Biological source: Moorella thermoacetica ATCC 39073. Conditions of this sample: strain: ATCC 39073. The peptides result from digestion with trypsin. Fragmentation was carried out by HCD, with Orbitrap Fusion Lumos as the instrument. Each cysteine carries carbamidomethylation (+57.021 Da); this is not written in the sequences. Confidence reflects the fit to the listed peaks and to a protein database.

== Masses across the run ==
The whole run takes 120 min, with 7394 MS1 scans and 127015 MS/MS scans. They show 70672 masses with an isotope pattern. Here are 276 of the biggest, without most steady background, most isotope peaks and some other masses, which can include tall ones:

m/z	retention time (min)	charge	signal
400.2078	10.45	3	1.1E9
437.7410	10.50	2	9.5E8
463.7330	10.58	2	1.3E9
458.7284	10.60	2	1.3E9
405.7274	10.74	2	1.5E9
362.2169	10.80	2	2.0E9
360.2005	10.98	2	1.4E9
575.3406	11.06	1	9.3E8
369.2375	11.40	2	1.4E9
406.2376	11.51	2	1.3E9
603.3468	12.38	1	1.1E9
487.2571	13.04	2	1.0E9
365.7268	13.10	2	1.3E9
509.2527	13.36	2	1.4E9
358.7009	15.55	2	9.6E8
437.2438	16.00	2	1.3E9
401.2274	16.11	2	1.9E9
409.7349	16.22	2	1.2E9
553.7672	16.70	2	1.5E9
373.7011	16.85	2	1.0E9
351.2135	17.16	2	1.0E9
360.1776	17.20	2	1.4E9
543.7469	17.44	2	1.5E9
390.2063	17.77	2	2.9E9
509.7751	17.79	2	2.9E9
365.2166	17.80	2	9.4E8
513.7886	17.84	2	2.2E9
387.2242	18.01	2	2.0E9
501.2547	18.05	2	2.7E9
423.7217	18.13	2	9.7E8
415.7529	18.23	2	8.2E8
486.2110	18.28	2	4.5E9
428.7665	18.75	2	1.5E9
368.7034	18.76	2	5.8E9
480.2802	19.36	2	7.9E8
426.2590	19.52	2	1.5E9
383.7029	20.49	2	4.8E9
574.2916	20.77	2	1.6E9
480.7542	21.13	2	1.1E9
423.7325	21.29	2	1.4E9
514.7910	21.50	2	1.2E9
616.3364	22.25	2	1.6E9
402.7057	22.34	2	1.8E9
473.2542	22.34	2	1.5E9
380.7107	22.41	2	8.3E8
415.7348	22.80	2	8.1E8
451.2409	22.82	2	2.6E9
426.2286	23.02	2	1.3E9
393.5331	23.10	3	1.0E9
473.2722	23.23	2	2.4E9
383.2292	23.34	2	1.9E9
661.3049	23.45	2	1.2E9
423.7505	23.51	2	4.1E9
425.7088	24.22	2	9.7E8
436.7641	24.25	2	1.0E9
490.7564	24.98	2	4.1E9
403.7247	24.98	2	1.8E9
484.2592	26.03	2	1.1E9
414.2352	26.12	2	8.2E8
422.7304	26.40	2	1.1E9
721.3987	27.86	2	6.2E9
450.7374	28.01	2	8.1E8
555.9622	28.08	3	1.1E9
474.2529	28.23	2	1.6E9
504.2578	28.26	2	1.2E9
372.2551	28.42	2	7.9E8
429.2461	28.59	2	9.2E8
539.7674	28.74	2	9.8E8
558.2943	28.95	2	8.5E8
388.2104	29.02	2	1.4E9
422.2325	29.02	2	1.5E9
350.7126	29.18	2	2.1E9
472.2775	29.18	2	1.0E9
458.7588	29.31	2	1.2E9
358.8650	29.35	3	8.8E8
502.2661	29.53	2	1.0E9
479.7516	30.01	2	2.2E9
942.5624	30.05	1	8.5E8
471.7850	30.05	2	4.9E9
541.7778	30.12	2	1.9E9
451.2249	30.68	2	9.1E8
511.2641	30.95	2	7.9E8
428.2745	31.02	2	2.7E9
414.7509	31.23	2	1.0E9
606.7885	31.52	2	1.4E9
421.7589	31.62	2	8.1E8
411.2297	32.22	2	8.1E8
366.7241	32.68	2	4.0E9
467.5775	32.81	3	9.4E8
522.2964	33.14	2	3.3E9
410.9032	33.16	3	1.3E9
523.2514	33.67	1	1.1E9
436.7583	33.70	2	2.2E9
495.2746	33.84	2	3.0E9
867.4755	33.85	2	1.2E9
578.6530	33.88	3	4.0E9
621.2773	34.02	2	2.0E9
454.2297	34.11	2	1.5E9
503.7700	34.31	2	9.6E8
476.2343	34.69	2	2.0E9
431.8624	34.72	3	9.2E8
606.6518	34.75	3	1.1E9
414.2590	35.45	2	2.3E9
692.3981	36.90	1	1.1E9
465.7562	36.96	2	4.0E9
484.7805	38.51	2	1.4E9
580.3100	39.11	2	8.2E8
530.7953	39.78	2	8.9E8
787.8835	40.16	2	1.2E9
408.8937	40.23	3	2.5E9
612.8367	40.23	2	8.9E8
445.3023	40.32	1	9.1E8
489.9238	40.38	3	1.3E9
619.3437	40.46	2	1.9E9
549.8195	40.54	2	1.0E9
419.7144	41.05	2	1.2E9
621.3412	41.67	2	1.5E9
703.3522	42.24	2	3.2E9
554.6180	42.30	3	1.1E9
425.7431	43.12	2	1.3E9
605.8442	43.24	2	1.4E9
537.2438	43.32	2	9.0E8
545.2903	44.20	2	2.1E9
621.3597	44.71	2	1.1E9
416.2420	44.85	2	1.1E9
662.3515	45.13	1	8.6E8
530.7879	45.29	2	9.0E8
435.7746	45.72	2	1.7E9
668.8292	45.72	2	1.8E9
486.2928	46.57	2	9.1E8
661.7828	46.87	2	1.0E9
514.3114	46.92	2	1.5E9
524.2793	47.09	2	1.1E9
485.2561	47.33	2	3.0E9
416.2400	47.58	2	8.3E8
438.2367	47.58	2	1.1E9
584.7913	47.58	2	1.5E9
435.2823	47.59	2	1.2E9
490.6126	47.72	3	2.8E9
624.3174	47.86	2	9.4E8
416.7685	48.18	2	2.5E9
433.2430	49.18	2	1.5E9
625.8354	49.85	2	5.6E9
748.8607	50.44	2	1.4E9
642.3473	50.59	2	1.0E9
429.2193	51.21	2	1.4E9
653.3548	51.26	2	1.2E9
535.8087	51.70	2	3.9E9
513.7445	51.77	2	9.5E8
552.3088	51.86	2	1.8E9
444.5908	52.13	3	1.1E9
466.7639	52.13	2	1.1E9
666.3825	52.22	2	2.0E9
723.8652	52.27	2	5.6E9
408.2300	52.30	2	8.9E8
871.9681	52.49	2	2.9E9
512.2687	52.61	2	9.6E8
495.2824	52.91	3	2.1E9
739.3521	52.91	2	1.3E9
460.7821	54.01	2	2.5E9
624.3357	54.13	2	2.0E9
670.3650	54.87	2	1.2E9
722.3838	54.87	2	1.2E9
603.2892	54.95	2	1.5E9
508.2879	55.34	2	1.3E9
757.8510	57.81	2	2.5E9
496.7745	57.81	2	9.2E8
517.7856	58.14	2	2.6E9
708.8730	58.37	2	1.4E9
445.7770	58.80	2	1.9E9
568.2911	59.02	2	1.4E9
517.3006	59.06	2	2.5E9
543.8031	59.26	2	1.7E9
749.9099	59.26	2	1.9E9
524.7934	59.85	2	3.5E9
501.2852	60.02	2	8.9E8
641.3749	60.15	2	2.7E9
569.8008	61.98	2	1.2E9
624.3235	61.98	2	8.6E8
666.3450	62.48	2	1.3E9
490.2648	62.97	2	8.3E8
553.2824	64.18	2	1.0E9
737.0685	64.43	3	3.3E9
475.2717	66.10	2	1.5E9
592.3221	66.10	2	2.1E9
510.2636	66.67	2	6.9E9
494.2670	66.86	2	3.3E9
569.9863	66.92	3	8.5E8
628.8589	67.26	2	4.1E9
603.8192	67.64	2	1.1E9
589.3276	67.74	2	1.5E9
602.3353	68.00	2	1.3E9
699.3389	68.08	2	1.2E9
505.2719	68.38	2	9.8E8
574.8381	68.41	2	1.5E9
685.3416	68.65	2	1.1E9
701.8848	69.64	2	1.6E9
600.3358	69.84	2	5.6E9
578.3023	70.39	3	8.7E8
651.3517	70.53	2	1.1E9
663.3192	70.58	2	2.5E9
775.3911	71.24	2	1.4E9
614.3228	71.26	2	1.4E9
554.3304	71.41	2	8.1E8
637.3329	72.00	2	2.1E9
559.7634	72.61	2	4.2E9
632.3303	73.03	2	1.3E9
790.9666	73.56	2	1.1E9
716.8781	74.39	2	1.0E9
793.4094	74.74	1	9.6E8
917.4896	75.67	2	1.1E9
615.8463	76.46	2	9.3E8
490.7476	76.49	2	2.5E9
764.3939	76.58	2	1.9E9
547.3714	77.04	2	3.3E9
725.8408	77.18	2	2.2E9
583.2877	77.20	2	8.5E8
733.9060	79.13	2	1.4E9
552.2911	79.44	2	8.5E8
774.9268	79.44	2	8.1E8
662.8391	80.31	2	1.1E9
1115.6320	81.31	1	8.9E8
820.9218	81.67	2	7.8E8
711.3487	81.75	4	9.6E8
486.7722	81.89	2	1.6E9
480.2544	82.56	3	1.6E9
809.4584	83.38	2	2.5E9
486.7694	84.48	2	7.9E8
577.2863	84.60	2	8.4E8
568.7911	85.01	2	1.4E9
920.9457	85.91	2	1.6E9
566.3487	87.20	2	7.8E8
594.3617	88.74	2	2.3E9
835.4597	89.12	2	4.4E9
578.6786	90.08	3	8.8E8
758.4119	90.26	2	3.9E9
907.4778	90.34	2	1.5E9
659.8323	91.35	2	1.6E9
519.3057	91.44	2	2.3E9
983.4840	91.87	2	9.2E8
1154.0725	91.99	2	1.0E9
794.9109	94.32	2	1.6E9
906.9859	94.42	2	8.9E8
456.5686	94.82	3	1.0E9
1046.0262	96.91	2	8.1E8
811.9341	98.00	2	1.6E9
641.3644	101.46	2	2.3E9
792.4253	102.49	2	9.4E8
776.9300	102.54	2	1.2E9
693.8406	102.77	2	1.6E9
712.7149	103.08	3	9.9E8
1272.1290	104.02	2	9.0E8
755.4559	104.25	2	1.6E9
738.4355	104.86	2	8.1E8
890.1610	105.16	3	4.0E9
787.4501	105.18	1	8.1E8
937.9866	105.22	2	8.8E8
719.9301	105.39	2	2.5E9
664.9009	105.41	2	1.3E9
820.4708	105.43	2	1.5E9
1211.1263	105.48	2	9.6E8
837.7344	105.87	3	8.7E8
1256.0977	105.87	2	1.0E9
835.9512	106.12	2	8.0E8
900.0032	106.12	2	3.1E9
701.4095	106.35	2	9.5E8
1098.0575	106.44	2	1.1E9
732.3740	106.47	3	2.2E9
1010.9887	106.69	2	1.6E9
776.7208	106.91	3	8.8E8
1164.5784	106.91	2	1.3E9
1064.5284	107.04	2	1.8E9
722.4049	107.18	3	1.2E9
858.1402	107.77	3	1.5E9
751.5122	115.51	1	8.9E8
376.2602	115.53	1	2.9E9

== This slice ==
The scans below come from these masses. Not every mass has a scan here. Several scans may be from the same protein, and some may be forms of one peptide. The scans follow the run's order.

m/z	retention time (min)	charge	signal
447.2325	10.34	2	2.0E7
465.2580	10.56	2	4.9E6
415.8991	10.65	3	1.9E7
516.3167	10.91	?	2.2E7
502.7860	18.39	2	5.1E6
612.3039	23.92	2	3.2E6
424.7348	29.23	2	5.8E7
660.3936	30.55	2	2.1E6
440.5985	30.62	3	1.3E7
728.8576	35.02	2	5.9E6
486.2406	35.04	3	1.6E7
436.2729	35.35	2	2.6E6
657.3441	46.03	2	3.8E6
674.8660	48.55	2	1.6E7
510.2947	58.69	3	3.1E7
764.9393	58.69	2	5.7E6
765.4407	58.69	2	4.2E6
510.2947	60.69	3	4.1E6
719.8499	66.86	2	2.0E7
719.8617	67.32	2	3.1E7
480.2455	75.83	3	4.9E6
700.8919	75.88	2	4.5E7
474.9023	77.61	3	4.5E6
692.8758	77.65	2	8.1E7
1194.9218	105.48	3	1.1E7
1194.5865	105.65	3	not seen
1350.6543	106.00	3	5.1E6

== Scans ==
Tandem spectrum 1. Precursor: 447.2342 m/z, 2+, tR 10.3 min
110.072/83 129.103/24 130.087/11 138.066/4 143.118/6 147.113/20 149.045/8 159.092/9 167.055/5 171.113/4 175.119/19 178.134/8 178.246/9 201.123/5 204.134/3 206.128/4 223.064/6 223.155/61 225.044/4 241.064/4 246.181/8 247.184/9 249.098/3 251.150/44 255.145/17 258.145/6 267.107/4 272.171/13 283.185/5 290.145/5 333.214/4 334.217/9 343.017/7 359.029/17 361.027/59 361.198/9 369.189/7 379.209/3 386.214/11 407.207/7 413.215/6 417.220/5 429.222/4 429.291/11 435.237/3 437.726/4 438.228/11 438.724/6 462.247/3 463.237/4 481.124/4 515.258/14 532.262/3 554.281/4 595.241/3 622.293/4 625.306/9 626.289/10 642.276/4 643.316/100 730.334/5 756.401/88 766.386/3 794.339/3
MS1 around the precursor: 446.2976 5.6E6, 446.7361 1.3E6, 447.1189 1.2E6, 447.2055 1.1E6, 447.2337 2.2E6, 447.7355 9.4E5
Peaks accounted for:
110.072	imm(H)
175.119	y1
223.155	a2
251.150	b2
255.145	y2-NH3
272.171	y2
361.198	b3-H2O
369.189	y3-NH3
379.209	b3
386.214	y3
438.228	precursor-H2O++
438.724	precursor-NH3++
515.258	y4
622.293	b5
625.306	y5-H2O
626.289	y5-NH3
643.316	y5
756.401	y6
Proposed sequence: HLQENPR
Estimated probability: 99%
From: non-specific serine/threonine protein kinase (Moth_0912, Q2RK10)

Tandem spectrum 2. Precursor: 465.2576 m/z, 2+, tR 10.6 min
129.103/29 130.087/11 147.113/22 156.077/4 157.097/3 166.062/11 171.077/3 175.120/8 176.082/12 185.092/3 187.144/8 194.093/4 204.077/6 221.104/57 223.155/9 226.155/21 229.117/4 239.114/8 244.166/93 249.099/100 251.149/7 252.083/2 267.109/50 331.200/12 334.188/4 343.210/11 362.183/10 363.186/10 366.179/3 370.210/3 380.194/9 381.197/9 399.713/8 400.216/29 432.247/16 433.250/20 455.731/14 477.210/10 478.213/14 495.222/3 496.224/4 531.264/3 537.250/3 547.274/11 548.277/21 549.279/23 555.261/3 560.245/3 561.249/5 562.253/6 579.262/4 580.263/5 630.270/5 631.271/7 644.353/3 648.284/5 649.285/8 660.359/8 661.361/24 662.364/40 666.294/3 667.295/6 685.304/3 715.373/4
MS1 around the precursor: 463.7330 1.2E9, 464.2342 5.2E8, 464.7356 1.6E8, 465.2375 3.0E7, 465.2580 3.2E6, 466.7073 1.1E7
Peaks accounted for: nothing assigned
Proposed sequence: none found
Several fragments fit a peptide of similar m/z: EHIDTSPK/2 at m/z 463.73, with y1 147.113, y2 244.166, b2 267.109, y3 331.200, b3 380.194, y4 432.247, b4 495.222, y5 547.274, y6 660.359

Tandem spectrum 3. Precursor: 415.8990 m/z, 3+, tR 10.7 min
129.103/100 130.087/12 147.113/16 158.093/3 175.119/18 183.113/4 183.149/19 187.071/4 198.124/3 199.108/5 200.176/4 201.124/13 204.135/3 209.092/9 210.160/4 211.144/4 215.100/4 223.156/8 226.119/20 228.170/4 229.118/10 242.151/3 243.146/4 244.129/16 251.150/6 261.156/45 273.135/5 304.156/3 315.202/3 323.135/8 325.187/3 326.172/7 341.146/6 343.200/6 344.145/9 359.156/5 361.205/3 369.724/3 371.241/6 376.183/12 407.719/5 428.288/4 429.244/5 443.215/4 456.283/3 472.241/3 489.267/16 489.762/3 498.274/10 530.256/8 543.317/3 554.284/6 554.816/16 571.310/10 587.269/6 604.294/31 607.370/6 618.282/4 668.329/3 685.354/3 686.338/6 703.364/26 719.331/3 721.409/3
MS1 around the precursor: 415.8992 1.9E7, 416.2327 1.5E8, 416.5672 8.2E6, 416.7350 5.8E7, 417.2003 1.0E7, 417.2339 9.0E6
Peaks accounted for:
158.093	y1-NH3
175.119	y1
223.156	a2
251.150	b2
323.135	internal ENP-H2O
341.146	internal ENP
369.724	y6++
371.241	y3
489.267	y8-H2O++
489.762	y8-NH3++
498.274	y8++
554.816	y9++
607.370	y5-NH3
721.409	y6-NH3
Proposed sequence: HLQENPRPVR
Estimated probability: 99%
From: non-specific serine/threonine protein kinase (Moth_0912, Q2RK10)
Looks chimeric with: KVDLDNK/2 at m/z 416.23, with y1 147.113, b2 228.170, y2 261.156, b3 343.200, y3 376.183, b4 456.283, b5 571.310, y5 604.294, b6 685.354, y6 703.364

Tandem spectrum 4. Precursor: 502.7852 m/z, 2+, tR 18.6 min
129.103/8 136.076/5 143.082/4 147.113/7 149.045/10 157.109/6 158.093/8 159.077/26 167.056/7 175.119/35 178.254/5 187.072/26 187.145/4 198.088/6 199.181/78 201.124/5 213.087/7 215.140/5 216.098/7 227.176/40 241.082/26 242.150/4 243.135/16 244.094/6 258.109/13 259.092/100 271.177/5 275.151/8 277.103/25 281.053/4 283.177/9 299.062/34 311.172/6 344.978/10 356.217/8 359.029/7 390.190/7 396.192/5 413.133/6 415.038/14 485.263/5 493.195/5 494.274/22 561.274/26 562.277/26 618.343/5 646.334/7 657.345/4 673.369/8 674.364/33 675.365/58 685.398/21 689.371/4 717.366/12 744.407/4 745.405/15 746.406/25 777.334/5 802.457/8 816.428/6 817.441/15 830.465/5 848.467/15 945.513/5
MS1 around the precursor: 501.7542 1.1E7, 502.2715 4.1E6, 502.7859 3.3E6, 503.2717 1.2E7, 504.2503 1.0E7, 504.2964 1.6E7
Peaks accounted for:
136.076	imm(Y)
157.109	y1-H2O
158.093	y1-NH3
175.119	y1
271.177	y2-NH3
494.274	precursor-NH3++
646.334	b6
685.398	y7
689.371	a7
717.366	b7
802.457	a8
830.465	b8
848.467	y8
Proposed sequence: RYPSAAALR
Estimated probability: 90%
From: non-specific serine/threonine protein kinase (Moth_0912, Q2RK10)
Looks chimeric with: GGTILGTNNR/2 at m/z 501.77, with b3 216.098, y5 561.274, y6 674.364, y9 945.513

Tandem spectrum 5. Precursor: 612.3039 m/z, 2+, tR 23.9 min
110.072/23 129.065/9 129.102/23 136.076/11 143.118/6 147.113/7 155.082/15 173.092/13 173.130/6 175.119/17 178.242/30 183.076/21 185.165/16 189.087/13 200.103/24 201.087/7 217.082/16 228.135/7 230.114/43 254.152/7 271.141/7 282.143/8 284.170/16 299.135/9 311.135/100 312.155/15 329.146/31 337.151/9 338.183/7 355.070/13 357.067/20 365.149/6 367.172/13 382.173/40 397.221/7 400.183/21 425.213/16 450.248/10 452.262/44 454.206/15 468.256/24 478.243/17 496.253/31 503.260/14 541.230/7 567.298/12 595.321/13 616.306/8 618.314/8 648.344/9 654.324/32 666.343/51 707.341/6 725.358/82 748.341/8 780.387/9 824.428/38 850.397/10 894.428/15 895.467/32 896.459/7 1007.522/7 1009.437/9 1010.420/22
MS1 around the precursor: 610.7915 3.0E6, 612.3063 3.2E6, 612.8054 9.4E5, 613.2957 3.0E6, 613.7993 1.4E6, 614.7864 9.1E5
Peaks accounted for:
110.072	imm(H)
173.092	a2
183.076	b2-H2O
200.103	internal AQ
201.087	b2
230.114	y2
271.141	internal AQA
311.135	b3-H2O
329.146	b3
338.183	internal LSH
367.172	y3
382.173	b4-H2O
400.183	b4
425.213	internal SLSH
454.206	y4
503.260	y10-H2O++
654.324	y6
707.341	y7-H2O
725.358	y7
824.428	y8
895.467	y9
Proposed sequence: EAQAVASLSHPN
Estimated probability: 99%
From: non-specific serine/threonine protein kinase (Moth_0912, Q2RK10)

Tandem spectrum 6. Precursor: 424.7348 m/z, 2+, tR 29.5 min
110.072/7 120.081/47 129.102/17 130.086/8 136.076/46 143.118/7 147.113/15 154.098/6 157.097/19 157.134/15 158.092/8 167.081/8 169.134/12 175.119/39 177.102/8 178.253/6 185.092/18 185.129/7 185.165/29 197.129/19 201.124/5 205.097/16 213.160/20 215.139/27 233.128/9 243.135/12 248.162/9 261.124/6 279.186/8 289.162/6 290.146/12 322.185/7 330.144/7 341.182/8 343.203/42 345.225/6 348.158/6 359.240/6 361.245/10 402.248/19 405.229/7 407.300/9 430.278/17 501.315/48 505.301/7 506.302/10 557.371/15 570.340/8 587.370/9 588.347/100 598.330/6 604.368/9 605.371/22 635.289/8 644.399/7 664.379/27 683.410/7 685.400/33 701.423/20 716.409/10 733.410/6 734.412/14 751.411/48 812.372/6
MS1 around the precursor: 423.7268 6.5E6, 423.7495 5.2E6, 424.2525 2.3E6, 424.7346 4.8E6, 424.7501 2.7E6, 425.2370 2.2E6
Peaks accounted for:
136.076	imm(Y)
158.092	y1-NH3
175.119	y1
233.128	a2
261.124	b2
330.144	b3-H2O
343.203	y7++
348.158	b3
359.240	y3
430.278	y4
501.315	y5
570.340	y6-H2O
588.347	y6
685.400	y7
Proposed sequence: YPSAAALR
Estimated probability: 99%
From: non-specific serine/threonine protein kinase (Moth_0912, Q2RK10)

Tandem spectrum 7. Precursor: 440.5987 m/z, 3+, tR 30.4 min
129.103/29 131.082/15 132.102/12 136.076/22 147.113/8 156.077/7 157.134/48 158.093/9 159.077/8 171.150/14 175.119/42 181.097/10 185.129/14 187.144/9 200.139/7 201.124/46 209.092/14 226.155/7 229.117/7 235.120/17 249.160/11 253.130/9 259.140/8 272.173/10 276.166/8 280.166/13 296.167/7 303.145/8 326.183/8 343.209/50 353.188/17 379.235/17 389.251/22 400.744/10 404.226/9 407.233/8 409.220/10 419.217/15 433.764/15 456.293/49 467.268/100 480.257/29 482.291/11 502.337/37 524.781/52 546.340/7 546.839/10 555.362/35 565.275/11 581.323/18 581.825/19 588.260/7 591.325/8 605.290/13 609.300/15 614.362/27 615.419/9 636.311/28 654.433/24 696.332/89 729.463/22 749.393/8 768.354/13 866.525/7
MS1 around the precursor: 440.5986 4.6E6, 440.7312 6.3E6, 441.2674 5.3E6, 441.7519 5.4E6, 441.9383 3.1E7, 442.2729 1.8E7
Peaks accounted for:
158.093	y1-NH3
175.119	y1
201.124	a2
229.117	b2
259.140	y2-NH3
276.166	y2
296.167	b5++
353.188	b6++
389.251	y3
433.764	y7++
482.291	y8++
502.337	y4
546.340	y9++
546.839	y9++ iso1
591.325	b5
615.419	y5
729.463	y6
866.525	y7
Proposed sequence: DIKPHNILITR
Estimated probability: 99%
From: non-specific serine/threonine protein kinase (Moth_0912, Q2RK10)
Looks chimeric with: ALSEAFSR/2 at m/z 440.73, with b2 185.129, y3 409.220, y4 480.257, y5 609.300, y6 696.332

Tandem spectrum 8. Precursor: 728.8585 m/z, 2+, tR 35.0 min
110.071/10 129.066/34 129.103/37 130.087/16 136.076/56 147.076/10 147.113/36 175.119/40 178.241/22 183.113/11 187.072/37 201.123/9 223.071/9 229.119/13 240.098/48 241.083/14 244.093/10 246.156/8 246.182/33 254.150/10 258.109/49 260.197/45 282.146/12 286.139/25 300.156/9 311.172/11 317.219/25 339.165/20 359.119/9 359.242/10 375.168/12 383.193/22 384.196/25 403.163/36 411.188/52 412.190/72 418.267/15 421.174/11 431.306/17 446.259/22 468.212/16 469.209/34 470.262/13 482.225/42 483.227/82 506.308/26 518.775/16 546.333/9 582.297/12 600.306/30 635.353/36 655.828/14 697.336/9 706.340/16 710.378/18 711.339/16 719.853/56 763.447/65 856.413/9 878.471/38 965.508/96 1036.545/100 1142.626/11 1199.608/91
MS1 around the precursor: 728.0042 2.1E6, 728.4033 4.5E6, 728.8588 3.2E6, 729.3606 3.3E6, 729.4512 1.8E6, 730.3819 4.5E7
Peaks accounted for:
136.076	imm(Y)
175.119	y1
240.098	b2-H2O
241.083	b2-NH3
246.156	y2
258.109	b2
359.242	y3
403.163	b3-H2O
421.174	b3
506.308	y4
518.775	y9++
600.306	y10++
635.353	y5
655.828	y11-NH3++
719.853	precursor-H2O++
763.447	y6
878.471	y7
965.508	y8
1036.545	y9
1199.608	y10
Proposed sequence: EQYASDKEFLAR
Estimated probability: 99%
From: non-specific serine/threonine protein kinase (Moth_0912, Q2RK10)

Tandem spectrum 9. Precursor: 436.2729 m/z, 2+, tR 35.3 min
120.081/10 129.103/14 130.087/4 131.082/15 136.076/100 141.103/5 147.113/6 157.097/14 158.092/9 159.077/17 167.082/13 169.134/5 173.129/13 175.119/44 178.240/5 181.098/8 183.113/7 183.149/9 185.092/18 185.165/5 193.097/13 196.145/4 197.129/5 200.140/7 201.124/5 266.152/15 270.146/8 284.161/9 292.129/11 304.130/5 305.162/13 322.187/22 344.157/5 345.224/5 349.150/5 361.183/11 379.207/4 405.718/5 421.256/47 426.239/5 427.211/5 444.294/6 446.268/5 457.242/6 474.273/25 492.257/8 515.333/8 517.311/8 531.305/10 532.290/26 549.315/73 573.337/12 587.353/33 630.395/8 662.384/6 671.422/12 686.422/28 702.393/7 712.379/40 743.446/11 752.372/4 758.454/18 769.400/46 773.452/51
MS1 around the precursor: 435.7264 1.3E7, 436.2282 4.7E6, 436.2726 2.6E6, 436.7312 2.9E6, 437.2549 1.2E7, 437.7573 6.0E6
Peaks accounted for:
158.092	y1-NH3
175.119	y1
344.157	y3-NH3
361.183	y3
457.242	y4-NH3
474.273	y4
573.337	y5
758.454	y7
Proposed sequence: IGKVLEGR
Estimated probability: 85%
Could also be: another sequence or form [15%]
From: non-specific serine/threonine protein kinase (Moth_0912, Q2RK10)
Looks chimeric with: TGYQVFR/2 at m/z 435.73, with b2 159.077, y2 322.187, y3 421.256, y4 549.315, y5 712.379, y6 769.400

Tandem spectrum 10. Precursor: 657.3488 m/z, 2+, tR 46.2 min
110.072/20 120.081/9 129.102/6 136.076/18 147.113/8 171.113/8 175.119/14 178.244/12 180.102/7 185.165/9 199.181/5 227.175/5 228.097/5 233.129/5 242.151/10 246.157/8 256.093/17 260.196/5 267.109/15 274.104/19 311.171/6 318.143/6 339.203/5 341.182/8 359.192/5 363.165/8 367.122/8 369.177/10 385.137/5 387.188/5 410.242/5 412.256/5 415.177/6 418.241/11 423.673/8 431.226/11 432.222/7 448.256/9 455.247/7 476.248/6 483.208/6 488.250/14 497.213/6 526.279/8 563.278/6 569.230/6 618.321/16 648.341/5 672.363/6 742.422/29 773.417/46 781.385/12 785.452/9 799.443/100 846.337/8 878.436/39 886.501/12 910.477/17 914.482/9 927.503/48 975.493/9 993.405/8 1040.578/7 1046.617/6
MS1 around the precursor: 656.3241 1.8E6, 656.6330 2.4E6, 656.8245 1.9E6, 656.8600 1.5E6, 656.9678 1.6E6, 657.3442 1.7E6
Peaks accounted for:
175.119	y1
256.093	b3-H2O
274.104	b3
359.192	a4
369.177	b4-H2O
387.188	b4
418.241	y4
455.247	y9-H2O++
648.341	precursor-H2O++
742.422	y7
799.443	y8
878.436	b9-H2O
910.477	y9-NH3
927.503	y9
1040.578	y10
Proposed sequence: DGTLQGPNIAATR
Estimated probability: 90%
From: 1-(5-phosphoribosyl)-5-[(5-phosphoribosylamino)methylideneamino] imidazole-4-carboxamide isomerase (hisA, Q2RGW1)
Looks chimeric with: LGASVIPISGGNTK/2 at m/z 657.38, with y1 147.113, b2 171.113, b3 242.151, y5 476.248, y6 563.278, y8 773.417, y9 886.501

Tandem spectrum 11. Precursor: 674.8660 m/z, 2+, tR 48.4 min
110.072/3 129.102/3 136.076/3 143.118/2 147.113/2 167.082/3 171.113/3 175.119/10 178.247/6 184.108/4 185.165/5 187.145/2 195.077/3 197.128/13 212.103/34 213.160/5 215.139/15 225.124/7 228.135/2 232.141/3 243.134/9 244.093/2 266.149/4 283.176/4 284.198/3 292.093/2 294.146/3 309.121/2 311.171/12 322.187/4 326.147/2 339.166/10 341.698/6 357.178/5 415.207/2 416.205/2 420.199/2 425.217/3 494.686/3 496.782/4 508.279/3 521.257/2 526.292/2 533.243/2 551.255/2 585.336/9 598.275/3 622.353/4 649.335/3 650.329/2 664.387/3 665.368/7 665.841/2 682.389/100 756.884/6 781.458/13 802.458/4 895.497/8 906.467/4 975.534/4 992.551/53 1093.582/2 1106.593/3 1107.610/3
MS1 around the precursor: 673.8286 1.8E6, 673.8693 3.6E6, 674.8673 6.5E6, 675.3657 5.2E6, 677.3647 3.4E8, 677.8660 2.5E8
Peaks accounted for:
175.119	y1
184.108	internal NP-CO
197.128	internal VP
212.103	internal NP
215.139	a2
225.124	b2-H2O
228.135	internal LN
243.134	b2
266.149	internal PPA
311.171	internal PNV
326.147	internal NPN
339.166	b3-H2O
341.698	y6++
357.178	b3
425.217	internal NPNV
496.782	y9++
508.279	internal PPALE
585.336	y5
649.335	b6-H2O
665.368	y6-NH3
682.389	y6
781.458	y7
895.497	y8
975.534	y9-NH3
992.551	y9
1106.593	y10
Proposed sequence: ELNPNVPPALER
Estimated probability: 99%
From: non-specific serine/threonine protein kinase (Moth_0912, Q2RK10)

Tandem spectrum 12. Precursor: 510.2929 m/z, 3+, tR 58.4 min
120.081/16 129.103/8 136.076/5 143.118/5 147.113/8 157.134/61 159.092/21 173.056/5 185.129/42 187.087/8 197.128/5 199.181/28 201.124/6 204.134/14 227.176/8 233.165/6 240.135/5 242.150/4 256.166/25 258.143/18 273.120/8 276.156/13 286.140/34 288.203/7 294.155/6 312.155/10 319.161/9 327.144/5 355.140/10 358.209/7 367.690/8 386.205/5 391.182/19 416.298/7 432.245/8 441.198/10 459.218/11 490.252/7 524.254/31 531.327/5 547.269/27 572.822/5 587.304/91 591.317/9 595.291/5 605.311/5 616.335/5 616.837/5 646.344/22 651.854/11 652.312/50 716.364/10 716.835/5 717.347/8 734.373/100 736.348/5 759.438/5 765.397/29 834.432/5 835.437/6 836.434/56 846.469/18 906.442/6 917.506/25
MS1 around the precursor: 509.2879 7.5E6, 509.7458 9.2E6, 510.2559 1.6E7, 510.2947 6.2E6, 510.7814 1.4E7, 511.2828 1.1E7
Peaks accounted for:
129.103	y1-H2O
147.113	y1
199.181	a2
227.176	b2
416.298	y3
531.327	y4
572.822	y11++
616.335	y12++
616.837	y12++ iso1
646.344	y5
651.854	y13++
759.438	y6
846.469	y7
917.506	y8
Proposed sequence: IIASGGIASLDDLRK
Estimated probability: 90%
From: 1-(5-phosphoribosyl)-5-[(5-phosphoribosylamino)methylideneamino] imidazole-4-carboxamide isomerase (hisA, Q2RGW1)

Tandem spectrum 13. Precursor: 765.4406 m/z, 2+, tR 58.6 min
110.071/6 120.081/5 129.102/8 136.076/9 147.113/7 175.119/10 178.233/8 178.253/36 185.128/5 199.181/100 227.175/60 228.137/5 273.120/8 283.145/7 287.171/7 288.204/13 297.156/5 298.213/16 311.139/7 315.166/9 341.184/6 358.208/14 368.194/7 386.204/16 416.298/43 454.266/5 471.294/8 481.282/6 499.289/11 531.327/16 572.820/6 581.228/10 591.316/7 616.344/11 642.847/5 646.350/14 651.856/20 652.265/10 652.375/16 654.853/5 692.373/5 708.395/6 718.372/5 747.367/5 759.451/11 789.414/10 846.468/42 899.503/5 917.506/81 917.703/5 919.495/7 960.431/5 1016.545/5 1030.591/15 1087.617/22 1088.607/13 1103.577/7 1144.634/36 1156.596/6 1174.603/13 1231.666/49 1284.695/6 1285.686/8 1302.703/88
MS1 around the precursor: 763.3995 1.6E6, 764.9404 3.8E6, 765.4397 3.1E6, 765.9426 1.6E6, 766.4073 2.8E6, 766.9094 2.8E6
Peaks accounted for:
129.102	y1-H2O
147.113	y1
185.128	internal IA
199.181	a2
227.175	b2
273.120	internal ASGG
298.213	b3
315.166	internal SGGI
416.298	y3
471.294	a6
481.282	b6-H2O
499.289	b6
531.327	y4
572.820	y11++
642.847	y13-H2O++
646.350	y5
651.856	y13++
708.395	y14++
846.468	y7
899.503	y8-H2O
917.506	y8
1030.591	y9
1087.617	y10
1144.634	y11
1231.666	y12
1284.695	y13-H2O
1285.686	y13-NH3
1302.703	y13
Proposed sequence: IIASGGIASLDDLRK as its M+1 isotope
Estimated probability: 99%
From: 1-(5-phosphoribosyl)-5-[(5-phosphoribosylamino)methylideneamino] imidazole-4-carboxamide isomerase (hisA, Q2RGW1)

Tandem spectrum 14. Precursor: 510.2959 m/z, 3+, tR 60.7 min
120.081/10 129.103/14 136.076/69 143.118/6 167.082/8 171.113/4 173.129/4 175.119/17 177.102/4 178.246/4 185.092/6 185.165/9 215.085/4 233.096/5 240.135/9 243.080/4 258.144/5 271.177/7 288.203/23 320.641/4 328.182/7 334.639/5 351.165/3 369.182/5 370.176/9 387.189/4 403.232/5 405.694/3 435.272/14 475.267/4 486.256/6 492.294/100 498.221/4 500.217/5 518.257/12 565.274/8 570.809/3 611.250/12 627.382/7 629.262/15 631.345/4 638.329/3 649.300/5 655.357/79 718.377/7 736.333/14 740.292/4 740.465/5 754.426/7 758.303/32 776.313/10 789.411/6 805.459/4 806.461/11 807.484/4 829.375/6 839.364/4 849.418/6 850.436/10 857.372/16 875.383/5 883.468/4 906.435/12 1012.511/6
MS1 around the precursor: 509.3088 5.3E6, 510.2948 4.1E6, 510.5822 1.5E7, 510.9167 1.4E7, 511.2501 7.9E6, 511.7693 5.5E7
Peaks accounted for:
175.119	y1
271.177	y2-NH3
288.203	y2
403.232	y3
518.257	y4
627.382	b7
631.345	y5
718.377	y6
740.465	b8
789.411	y7
Proposed sequence: KIIASGGIASLDDLR
Estimated probability: 90%
From: 1-(5-phosphoribosyl)-5-[(5-phosphoribosylamino)methylideneamino] imidazole-4-carboxamide isomerase (hisA, Q2RGW1)

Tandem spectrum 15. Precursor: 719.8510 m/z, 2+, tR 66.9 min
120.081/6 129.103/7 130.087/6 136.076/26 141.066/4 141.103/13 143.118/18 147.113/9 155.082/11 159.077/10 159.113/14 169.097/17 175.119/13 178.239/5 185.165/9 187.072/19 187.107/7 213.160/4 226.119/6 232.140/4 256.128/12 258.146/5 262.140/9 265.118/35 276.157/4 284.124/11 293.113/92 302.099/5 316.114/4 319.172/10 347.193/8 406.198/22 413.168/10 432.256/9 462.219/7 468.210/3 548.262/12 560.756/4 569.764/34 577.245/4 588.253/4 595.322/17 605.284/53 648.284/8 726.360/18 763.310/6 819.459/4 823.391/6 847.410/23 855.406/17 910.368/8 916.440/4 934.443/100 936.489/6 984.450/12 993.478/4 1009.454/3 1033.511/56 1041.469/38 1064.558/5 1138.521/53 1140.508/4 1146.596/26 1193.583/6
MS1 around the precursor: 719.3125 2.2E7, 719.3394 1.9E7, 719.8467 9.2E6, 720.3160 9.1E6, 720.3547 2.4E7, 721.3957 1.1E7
Peaks accounted for:
136.076	imm(Y)
159.113	internal VS-CO
169.097	internal VS-H2O
175.119	y1
185.165	internal IV-CO
187.107	internal VS
213.160	internal IV
265.118	a2
293.113	b2
406.198	b3
548.262	y6
588.253	y7-NH3
605.284	y7
847.410	y9
916.440	y10-H2O
934.443	y10
1033.511	y11
1146.596	y12
Proposed sequence: YEIVSELGGGGMAR
Estimated probability: 99%
From: non-specific serine/threonine protein kinase (Moth_0912, Q2RK10)
Looks chimeric with: GELPGEEMYLSGR/2 at m/z 719.34, with b2 187.072, y2 232.140, y3 319.172, y4 432.256, y5 595.322, y6 726.360, y7 855.406, y8 984.450, y9 1041.469, y10 1138.521

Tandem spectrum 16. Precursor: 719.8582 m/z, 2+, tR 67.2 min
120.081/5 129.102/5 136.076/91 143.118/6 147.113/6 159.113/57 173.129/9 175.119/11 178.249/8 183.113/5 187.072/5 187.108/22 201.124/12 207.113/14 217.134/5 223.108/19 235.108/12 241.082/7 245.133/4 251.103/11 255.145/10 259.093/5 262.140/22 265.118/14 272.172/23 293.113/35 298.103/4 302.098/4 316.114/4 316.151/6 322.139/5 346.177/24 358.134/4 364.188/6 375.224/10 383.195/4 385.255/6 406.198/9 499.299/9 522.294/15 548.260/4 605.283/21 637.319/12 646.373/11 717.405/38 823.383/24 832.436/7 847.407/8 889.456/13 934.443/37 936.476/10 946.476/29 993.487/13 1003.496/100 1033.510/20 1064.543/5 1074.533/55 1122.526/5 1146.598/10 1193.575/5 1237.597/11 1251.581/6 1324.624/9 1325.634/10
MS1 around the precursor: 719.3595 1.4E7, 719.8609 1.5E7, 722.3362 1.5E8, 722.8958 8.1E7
The same precursor as scan 15 and at about the same time. Shared peaks include scan 15's b3, y1, y6, y7, y9, y10, y11 and y12.
Peaks accounted for:
136.076	imm(Y)
175.119	y1
265.118	a2
293.113	b2
316.151	internal VSE
406.198	b3
548.260	y6
605.283	y7
847.407	y9
934.443	y10
1033.510	y11
1146.598	y12
Proposed sequence: YEIVSELGGGGMAR
Estimated probability: 90%
From: non-specific serine/threonine protein kinase (Moth_0912, Q2RK10)
Looks chimeric with: ISYAGGGDAFNLPR/2 at m/z 719.36, with b2 201.124, y2 272.172, b3 364.188, y3 385.255, y4 499.299, y5 646.373, y6 717.405, y7 832.436, y8 889.456, y9 946.476, y10 1003.496, y11 1074.533, y12 1237.597, y13 1324.624

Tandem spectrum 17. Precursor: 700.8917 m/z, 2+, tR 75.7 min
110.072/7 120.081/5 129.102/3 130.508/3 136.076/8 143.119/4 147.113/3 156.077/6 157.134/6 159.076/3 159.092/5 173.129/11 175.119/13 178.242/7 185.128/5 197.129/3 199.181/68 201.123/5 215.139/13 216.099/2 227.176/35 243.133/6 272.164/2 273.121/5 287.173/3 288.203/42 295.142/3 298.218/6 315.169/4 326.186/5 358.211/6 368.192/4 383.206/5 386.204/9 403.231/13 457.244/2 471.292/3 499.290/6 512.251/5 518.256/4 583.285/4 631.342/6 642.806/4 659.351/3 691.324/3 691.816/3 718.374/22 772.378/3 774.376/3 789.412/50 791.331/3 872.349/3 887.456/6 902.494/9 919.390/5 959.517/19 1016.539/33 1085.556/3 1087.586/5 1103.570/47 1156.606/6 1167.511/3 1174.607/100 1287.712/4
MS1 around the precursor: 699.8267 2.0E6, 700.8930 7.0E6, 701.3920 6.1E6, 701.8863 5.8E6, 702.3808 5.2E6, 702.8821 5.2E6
Against scan 12, this peptide measures about 128.09 Da lighter. Shared peaks include that scan's b2. Moved by the same mass: scan 12's y3 to 288.203 (y2 here), y4 to 403.231 (y3 here), y5 to 518.256 (y4 here), y6 to 631.342 (y5 here), y7 to 718.374 (y6 here).
Peaks accounted for:
157.134	internal IA-CO
159.076	internal AS
173.129	internal SL-CO
175.119	y1
185.128	internal IA
199.181	a2
201.123	internal SL
216.099	internal ASG
227.176	b2
273.121	internal ASGG
288.203	y2
315.169	internal SGGI
386.204	y3-NH3
403.231	y3
471.292	a6
499.290	b6
518.256	y4
631.342	y5
718.374	y6
772.378	y7-NH3
789.412	y7
902.494	y8
959.517	y9
1016.539	y10
1085.556	y11-H2O
1103.570	y11
1156.606	y12-H2O
1174.607	y12
Proposed sequence: IIASGGIASLDDLR
Estimated probability: 99%
From: 1-(5-phosphoribosyl)-5-[(5-phosphoribosylamino)methylideneamino] imidazole-4-carboxamide isomerase (hisA, Q2RGW1)

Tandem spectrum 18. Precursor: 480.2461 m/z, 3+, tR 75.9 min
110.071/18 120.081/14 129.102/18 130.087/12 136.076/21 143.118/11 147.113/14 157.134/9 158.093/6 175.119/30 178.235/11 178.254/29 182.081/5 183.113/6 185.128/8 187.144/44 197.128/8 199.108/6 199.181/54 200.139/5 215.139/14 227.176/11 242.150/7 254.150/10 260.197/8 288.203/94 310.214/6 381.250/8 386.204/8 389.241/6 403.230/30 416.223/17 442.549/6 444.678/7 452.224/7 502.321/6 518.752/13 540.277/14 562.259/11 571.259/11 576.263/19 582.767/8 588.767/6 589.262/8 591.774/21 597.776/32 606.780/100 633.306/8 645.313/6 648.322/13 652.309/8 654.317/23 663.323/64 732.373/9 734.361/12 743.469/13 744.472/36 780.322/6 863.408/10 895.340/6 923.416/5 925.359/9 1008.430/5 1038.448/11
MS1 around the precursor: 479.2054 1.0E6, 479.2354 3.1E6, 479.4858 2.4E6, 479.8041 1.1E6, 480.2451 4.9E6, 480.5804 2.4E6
Peaks accounted for:
157.134	internal IA-CO
158.093	y1-NH3
175.119	y1
185.128	internal IA
199.181	a2
227.176	b2
242.150	internal GIA
288.203	y2
386.204	y3-NH3
403.230	y3
442.549	y13+++
562.259	y11-H2O++
571.259	y11++
597.776	y12-H2O++
606.780	y12++
654.317	y13-H2O++
663.323	y13++
923.416	y8-NH3
Proposed sequence: IIASGGIASLDDLR + a calcium ion in place of two protons (+37.947 Da) (site open)
Estimated probability: 40%
Could also be: another sequence or form [60%]
From: 1-(5-phosphoribosyl)-5-[(5-phosphoribosylamino)methylideneamino] imidazole-4-carboxamide isomerase (hisA, Q2RGW1), if the peptide is right

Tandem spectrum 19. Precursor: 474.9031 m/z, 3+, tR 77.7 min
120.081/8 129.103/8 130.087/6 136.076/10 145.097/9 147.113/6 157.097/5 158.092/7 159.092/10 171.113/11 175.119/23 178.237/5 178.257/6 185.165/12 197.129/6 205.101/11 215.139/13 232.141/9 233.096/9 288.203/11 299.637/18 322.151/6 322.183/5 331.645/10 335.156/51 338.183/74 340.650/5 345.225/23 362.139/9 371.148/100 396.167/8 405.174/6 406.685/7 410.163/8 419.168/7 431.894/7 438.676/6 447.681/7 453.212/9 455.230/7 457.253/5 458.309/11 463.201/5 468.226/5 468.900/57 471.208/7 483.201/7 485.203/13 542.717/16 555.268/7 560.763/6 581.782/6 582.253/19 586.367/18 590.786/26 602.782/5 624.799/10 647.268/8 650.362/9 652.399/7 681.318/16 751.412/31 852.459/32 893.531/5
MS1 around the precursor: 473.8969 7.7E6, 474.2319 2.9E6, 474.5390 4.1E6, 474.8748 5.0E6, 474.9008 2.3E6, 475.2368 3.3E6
Peaks accounted for:
158.092	y1-NH3
175.119	y1
215.139	a2
232.141	y2
345.225	y3
458.309	y4
468.900	precursor-H2O+++
555.268	y11++
581.782	y12-H2O++
586.367	y6
590.786	y12++
Proposed sequence: ELAAEGVEGAILGR and a calcium ion in place of two protons (+37.947 Da), position not fixed by the fragments
Estimated probability: 90%
From: 1-(5-phosphoribosyl)-5-[(5-phosphoribosylamino)methylideneamino] imidazole-4-carboxamide isomerase (hisA, Q2RGW1)

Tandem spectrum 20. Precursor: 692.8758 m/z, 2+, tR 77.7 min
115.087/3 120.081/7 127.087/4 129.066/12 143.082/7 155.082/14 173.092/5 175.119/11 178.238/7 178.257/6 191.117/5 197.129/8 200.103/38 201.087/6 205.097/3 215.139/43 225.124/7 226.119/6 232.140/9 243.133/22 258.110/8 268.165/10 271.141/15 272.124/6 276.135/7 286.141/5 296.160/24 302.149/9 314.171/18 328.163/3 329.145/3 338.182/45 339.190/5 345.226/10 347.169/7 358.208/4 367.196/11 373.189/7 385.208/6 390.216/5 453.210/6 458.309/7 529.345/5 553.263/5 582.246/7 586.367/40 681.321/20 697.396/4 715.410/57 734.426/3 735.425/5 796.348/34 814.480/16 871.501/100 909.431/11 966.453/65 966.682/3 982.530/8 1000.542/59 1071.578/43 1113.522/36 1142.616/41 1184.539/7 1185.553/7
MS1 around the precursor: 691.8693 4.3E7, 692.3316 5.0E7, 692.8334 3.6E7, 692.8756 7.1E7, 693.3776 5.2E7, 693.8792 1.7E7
Relative to scan 19, the neutral mass is about 37.95 Da lighter. Shared peaks include that scan's y1, y2, y3, y4 and y6.
Peaks accounted for:
115.087	internal AA-CO
143.082	internal AA
173.092	internal AE-CO
175.119	y1
201.087	internal AE
215.139	a2
225.124	b2-H2O
232.140	y2
243.133	b2
258.110	internal AEG
272.124	internal AAE
286.141	internal EGV
296.160	b3-H2O
314.171	b3
329.145	internal AAEG
345.226	y3
358.208	y7++
367.196	b4-H2O
385.208	b4
458.309	y4
529.345	y5
553.263	b6-H2O
586.367	y6
697.396	y7-H2O
715.410	y7
814.480	y8
871.501	y9
909.431	b10-H2O
982.530	y10-H2O
1000.542	y10
1071.578	y11
1142.616	y12
Proposed sequence: ELAAEGVEGAILGR
Estimated probability: 99%
From: 1-(5-phosphoribosyl)-5-[(5-phosphoribosylamino)methylideneamino] imidazole-4-carboxamide isomerase (hisA, Q2RGW1)
Looks chimeric with: GAAAFGIDVEDYR/2 at m/z 692.33, with b2 129.066, b3 200.103, b4 271.141, y2 338.182, y3 453.210, y5 681.321, y6 796.348, y8 966.453, y9 1113.522

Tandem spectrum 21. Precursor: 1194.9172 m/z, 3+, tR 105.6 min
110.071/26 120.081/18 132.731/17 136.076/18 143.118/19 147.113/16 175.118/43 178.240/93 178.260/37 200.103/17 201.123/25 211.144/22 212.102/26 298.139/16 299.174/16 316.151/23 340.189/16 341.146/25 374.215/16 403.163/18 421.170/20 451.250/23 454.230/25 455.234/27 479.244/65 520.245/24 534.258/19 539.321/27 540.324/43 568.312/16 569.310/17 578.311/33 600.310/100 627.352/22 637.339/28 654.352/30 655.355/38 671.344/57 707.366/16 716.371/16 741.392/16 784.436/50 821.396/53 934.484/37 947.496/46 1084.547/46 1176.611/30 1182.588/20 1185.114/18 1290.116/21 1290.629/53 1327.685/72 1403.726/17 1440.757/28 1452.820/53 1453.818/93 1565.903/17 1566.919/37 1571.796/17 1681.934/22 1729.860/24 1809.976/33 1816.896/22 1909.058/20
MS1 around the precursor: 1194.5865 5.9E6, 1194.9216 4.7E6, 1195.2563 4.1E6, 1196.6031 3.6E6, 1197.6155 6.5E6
Peaks accounted for:
110.071	imm(H)
120.081	imm(F)
136.076	imm(Y)
175.118	y1
201.123	b2
298.139	b3-H2O
299.174	internal QAV
316.151	b3
374.215	y3
421.170	internal TDFG
520.245	b5
600.310	y5
671.344	y6
784.436	y7
947.496	y8
1084.547	y9
1290.116	y24++
1290.629	y24++ iso1
1327.685	y12
1440.757	y13
1571.796	y14
1729.860	y16
1816.896	y17
Proposed sequence: VTDFGIAQAVSEVTMSQSGTMIGSVHYLAPEQAR as its M+2 isotope
Estimated probability: 50%
Could also be: VTDFGIAQ[+0.9840]AVSEVTMSQSGTMIGSVHYLAPEQAR as its M+1 isotope [35%]; another sequence or form [15%]
Either deamidation, or the instrument picked a heavier isotope.
From: non-specific serine/threonine protein kinase (Moth_0912, Q2RK10)

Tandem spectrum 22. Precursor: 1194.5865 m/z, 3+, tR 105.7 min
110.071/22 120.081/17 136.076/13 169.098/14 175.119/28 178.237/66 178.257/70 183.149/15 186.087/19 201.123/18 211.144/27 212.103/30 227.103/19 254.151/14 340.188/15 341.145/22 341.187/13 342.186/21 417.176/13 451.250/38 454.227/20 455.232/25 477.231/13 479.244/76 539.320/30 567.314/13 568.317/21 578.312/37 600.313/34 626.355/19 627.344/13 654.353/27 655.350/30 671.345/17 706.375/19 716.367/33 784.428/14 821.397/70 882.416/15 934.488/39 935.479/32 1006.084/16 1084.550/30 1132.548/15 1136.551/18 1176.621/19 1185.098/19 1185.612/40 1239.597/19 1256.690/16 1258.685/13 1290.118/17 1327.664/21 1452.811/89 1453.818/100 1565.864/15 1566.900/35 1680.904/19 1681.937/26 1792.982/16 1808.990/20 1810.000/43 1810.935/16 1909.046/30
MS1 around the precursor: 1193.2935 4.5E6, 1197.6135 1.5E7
Peaks accounted for:
110.071	imm(H)
120.081	imm(F)
136.076	imm(Y)
175.119	y1
201.123	b2
600.313	y5
671.345	y6
784.428	y7
1084.550	y9
1132.548	y21++
1290.118	y24++
1327.664	y12
Proposed sequence: VTDFGIAQAVSEVTMSQSGTMIGSVHYLAPEQAR as its M+1 isotope
Estimated probability: 85%
Could also be: another sequence or form [15%]
From: non-specific serine/threonine protein kinase (Moth_0912, Q2RK10)

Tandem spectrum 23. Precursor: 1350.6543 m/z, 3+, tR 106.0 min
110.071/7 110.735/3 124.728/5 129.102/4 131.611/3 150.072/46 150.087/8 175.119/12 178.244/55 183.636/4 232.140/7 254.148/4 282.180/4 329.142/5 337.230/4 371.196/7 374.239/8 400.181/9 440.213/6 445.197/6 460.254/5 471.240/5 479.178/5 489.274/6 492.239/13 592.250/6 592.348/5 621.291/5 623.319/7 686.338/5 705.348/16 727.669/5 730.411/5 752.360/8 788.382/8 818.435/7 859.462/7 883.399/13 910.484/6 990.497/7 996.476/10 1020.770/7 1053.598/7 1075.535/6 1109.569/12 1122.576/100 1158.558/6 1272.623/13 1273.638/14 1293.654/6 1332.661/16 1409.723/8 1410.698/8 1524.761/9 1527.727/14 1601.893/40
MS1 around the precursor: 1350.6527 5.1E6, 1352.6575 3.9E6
Peaks accounted for:
110.071	imm(H)
175.119	y1
232.140	y2
329.142	b3
400.181	b4
460.254	y4
623.319	y5
705.348	y11++
752.360	y6
883.399	y7
996.476	y8
1075.535	b21-NH3++
1109.569	y9
1272.623	y10
1527.727	y26++
Proposed sequence: EAQAVASLSHPN[+0.9840]VVSIYDVGQEDDLHYLIMEYVEGR as its M+2 isotope
Estimated probability: 65%
Could also be: EAQAVASLSHPNVVSIYDVGQ[+0.9840]EDDLHYLIMEYVEGR as its M+2 isotope [20%]; another sequence or form [15%]
From: non-specific serine/threonine protein kinase (Moth_0912, Q2RK10)

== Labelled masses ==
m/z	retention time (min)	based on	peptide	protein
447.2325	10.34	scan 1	HLQENPR	non-specific serine/threonine protein kinase (Q2RK10)
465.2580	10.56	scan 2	unassigned	-
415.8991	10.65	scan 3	HLQENPRPVR	non-specific serine/threonine protein kinase (Q2RK10)
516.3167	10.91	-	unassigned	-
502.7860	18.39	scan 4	RYPSAAALR	non-specific serine/threonine protein kinase (Q2RK10)
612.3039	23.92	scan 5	EAQAVASLSHPN	non-specific serine/threonine protein kinase (Q2RK10)
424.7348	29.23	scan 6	YPSAAALR	non-specific serine/threonine protein kinase (Q2RK10)
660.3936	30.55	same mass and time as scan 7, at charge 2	DIKPHNILITR	non-specific serine/threonine protein kinase (Q2RK10)
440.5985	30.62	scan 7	DIKPHNILITR	non-specific serine/threonine protein kinase (Q2RK10)
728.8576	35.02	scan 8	EQYASDKEFLAR	non-specific serine/threonine protein kinase (Q2RK10)
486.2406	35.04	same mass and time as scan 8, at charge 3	EQYASDKEFLAR	non-specific serine/threonine protein kinase (Q2RK10)
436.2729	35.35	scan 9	IGKVLEGR	non-specific serine/threonine protein kinase (Q2RK10)
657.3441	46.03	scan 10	DGTLQGPNIAATR	hisA
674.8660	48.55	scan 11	ELNPNVPPALER	non-specific serine/threonine protein kinase (Q2RK10)
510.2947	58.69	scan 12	IIASGGIASLDDLRK	hisA
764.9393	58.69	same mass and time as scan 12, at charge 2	IIASGGIASLDDLRK	hisA
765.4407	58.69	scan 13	IIASGGIASLDDLRK as its M+1 isotope	hisA
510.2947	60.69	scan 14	KIIASGGIASLDDLR	hisA
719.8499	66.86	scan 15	YEIVSELGGGGMAR	non-specific serine/threonine protein kinase (Q2RK10)
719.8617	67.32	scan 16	YEIVSELGGGGMAR	non-specific serine/threonine protein kinase (Q2RK10)
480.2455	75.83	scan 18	IIASGGIASLDDLR with a calcium ion in place of two protons (+37.947 Da) (unlocalised) (only a guess)	hisA, if the peptide is right
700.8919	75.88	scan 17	IIASGGIASLDDLR	hisA
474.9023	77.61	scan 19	ELAAEGVEGAILGR + a calcium ion in place of two protons (+37.947 Da) (site open)	hisA
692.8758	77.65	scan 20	ELAAEGVEGAILGR	hisA
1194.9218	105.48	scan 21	VTDFGIAQAVSEVTMSQSGTMIGSVHYLAPEQAR as its M+2 isotope (uncertain)	non-specific serine/threonine protein kinase (Q2RK10)
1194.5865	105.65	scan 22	VTDFGIAQAVSEVTMSQSGTMIGSVHYLAPEQAR as its M+1 isotope	non-specific serine/threonine protein kinase (Q2RK10)
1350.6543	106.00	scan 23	EAQAVASLSHPN[+0.9840]VVSIYDVGQEDDLHYLIMEYVEGR as its M+2 isotope (uncertain)	non-specific serine/threonine protein kinase (Q2RK10)

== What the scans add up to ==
- Scans 1, 3, 4, 5, 6, 7, 8, 9, 11, 15, 16, 21, 22 and 23: 12 peptides of non-specific serine/threonine protein kinase (Moth_0912, Q2RK10). These scans cover residues 2-23, 43-54, 58-93, 133-143, 149-182, 221-242 and 255-263 of its 612 residues.
- Scans 10, 12, 13, 14, 17, 19 and 20: 5 peptides of 1-(5-phosphoribosyl)-5-[(5-phosphoribosylamino)methylideneamino] imidazole-4-carboxamide isomerase (hisA, Q2RGW1). These scans cover residues 171-183, 192-207 and 210-223 of its 243 residues. Scan 18 may belong here too.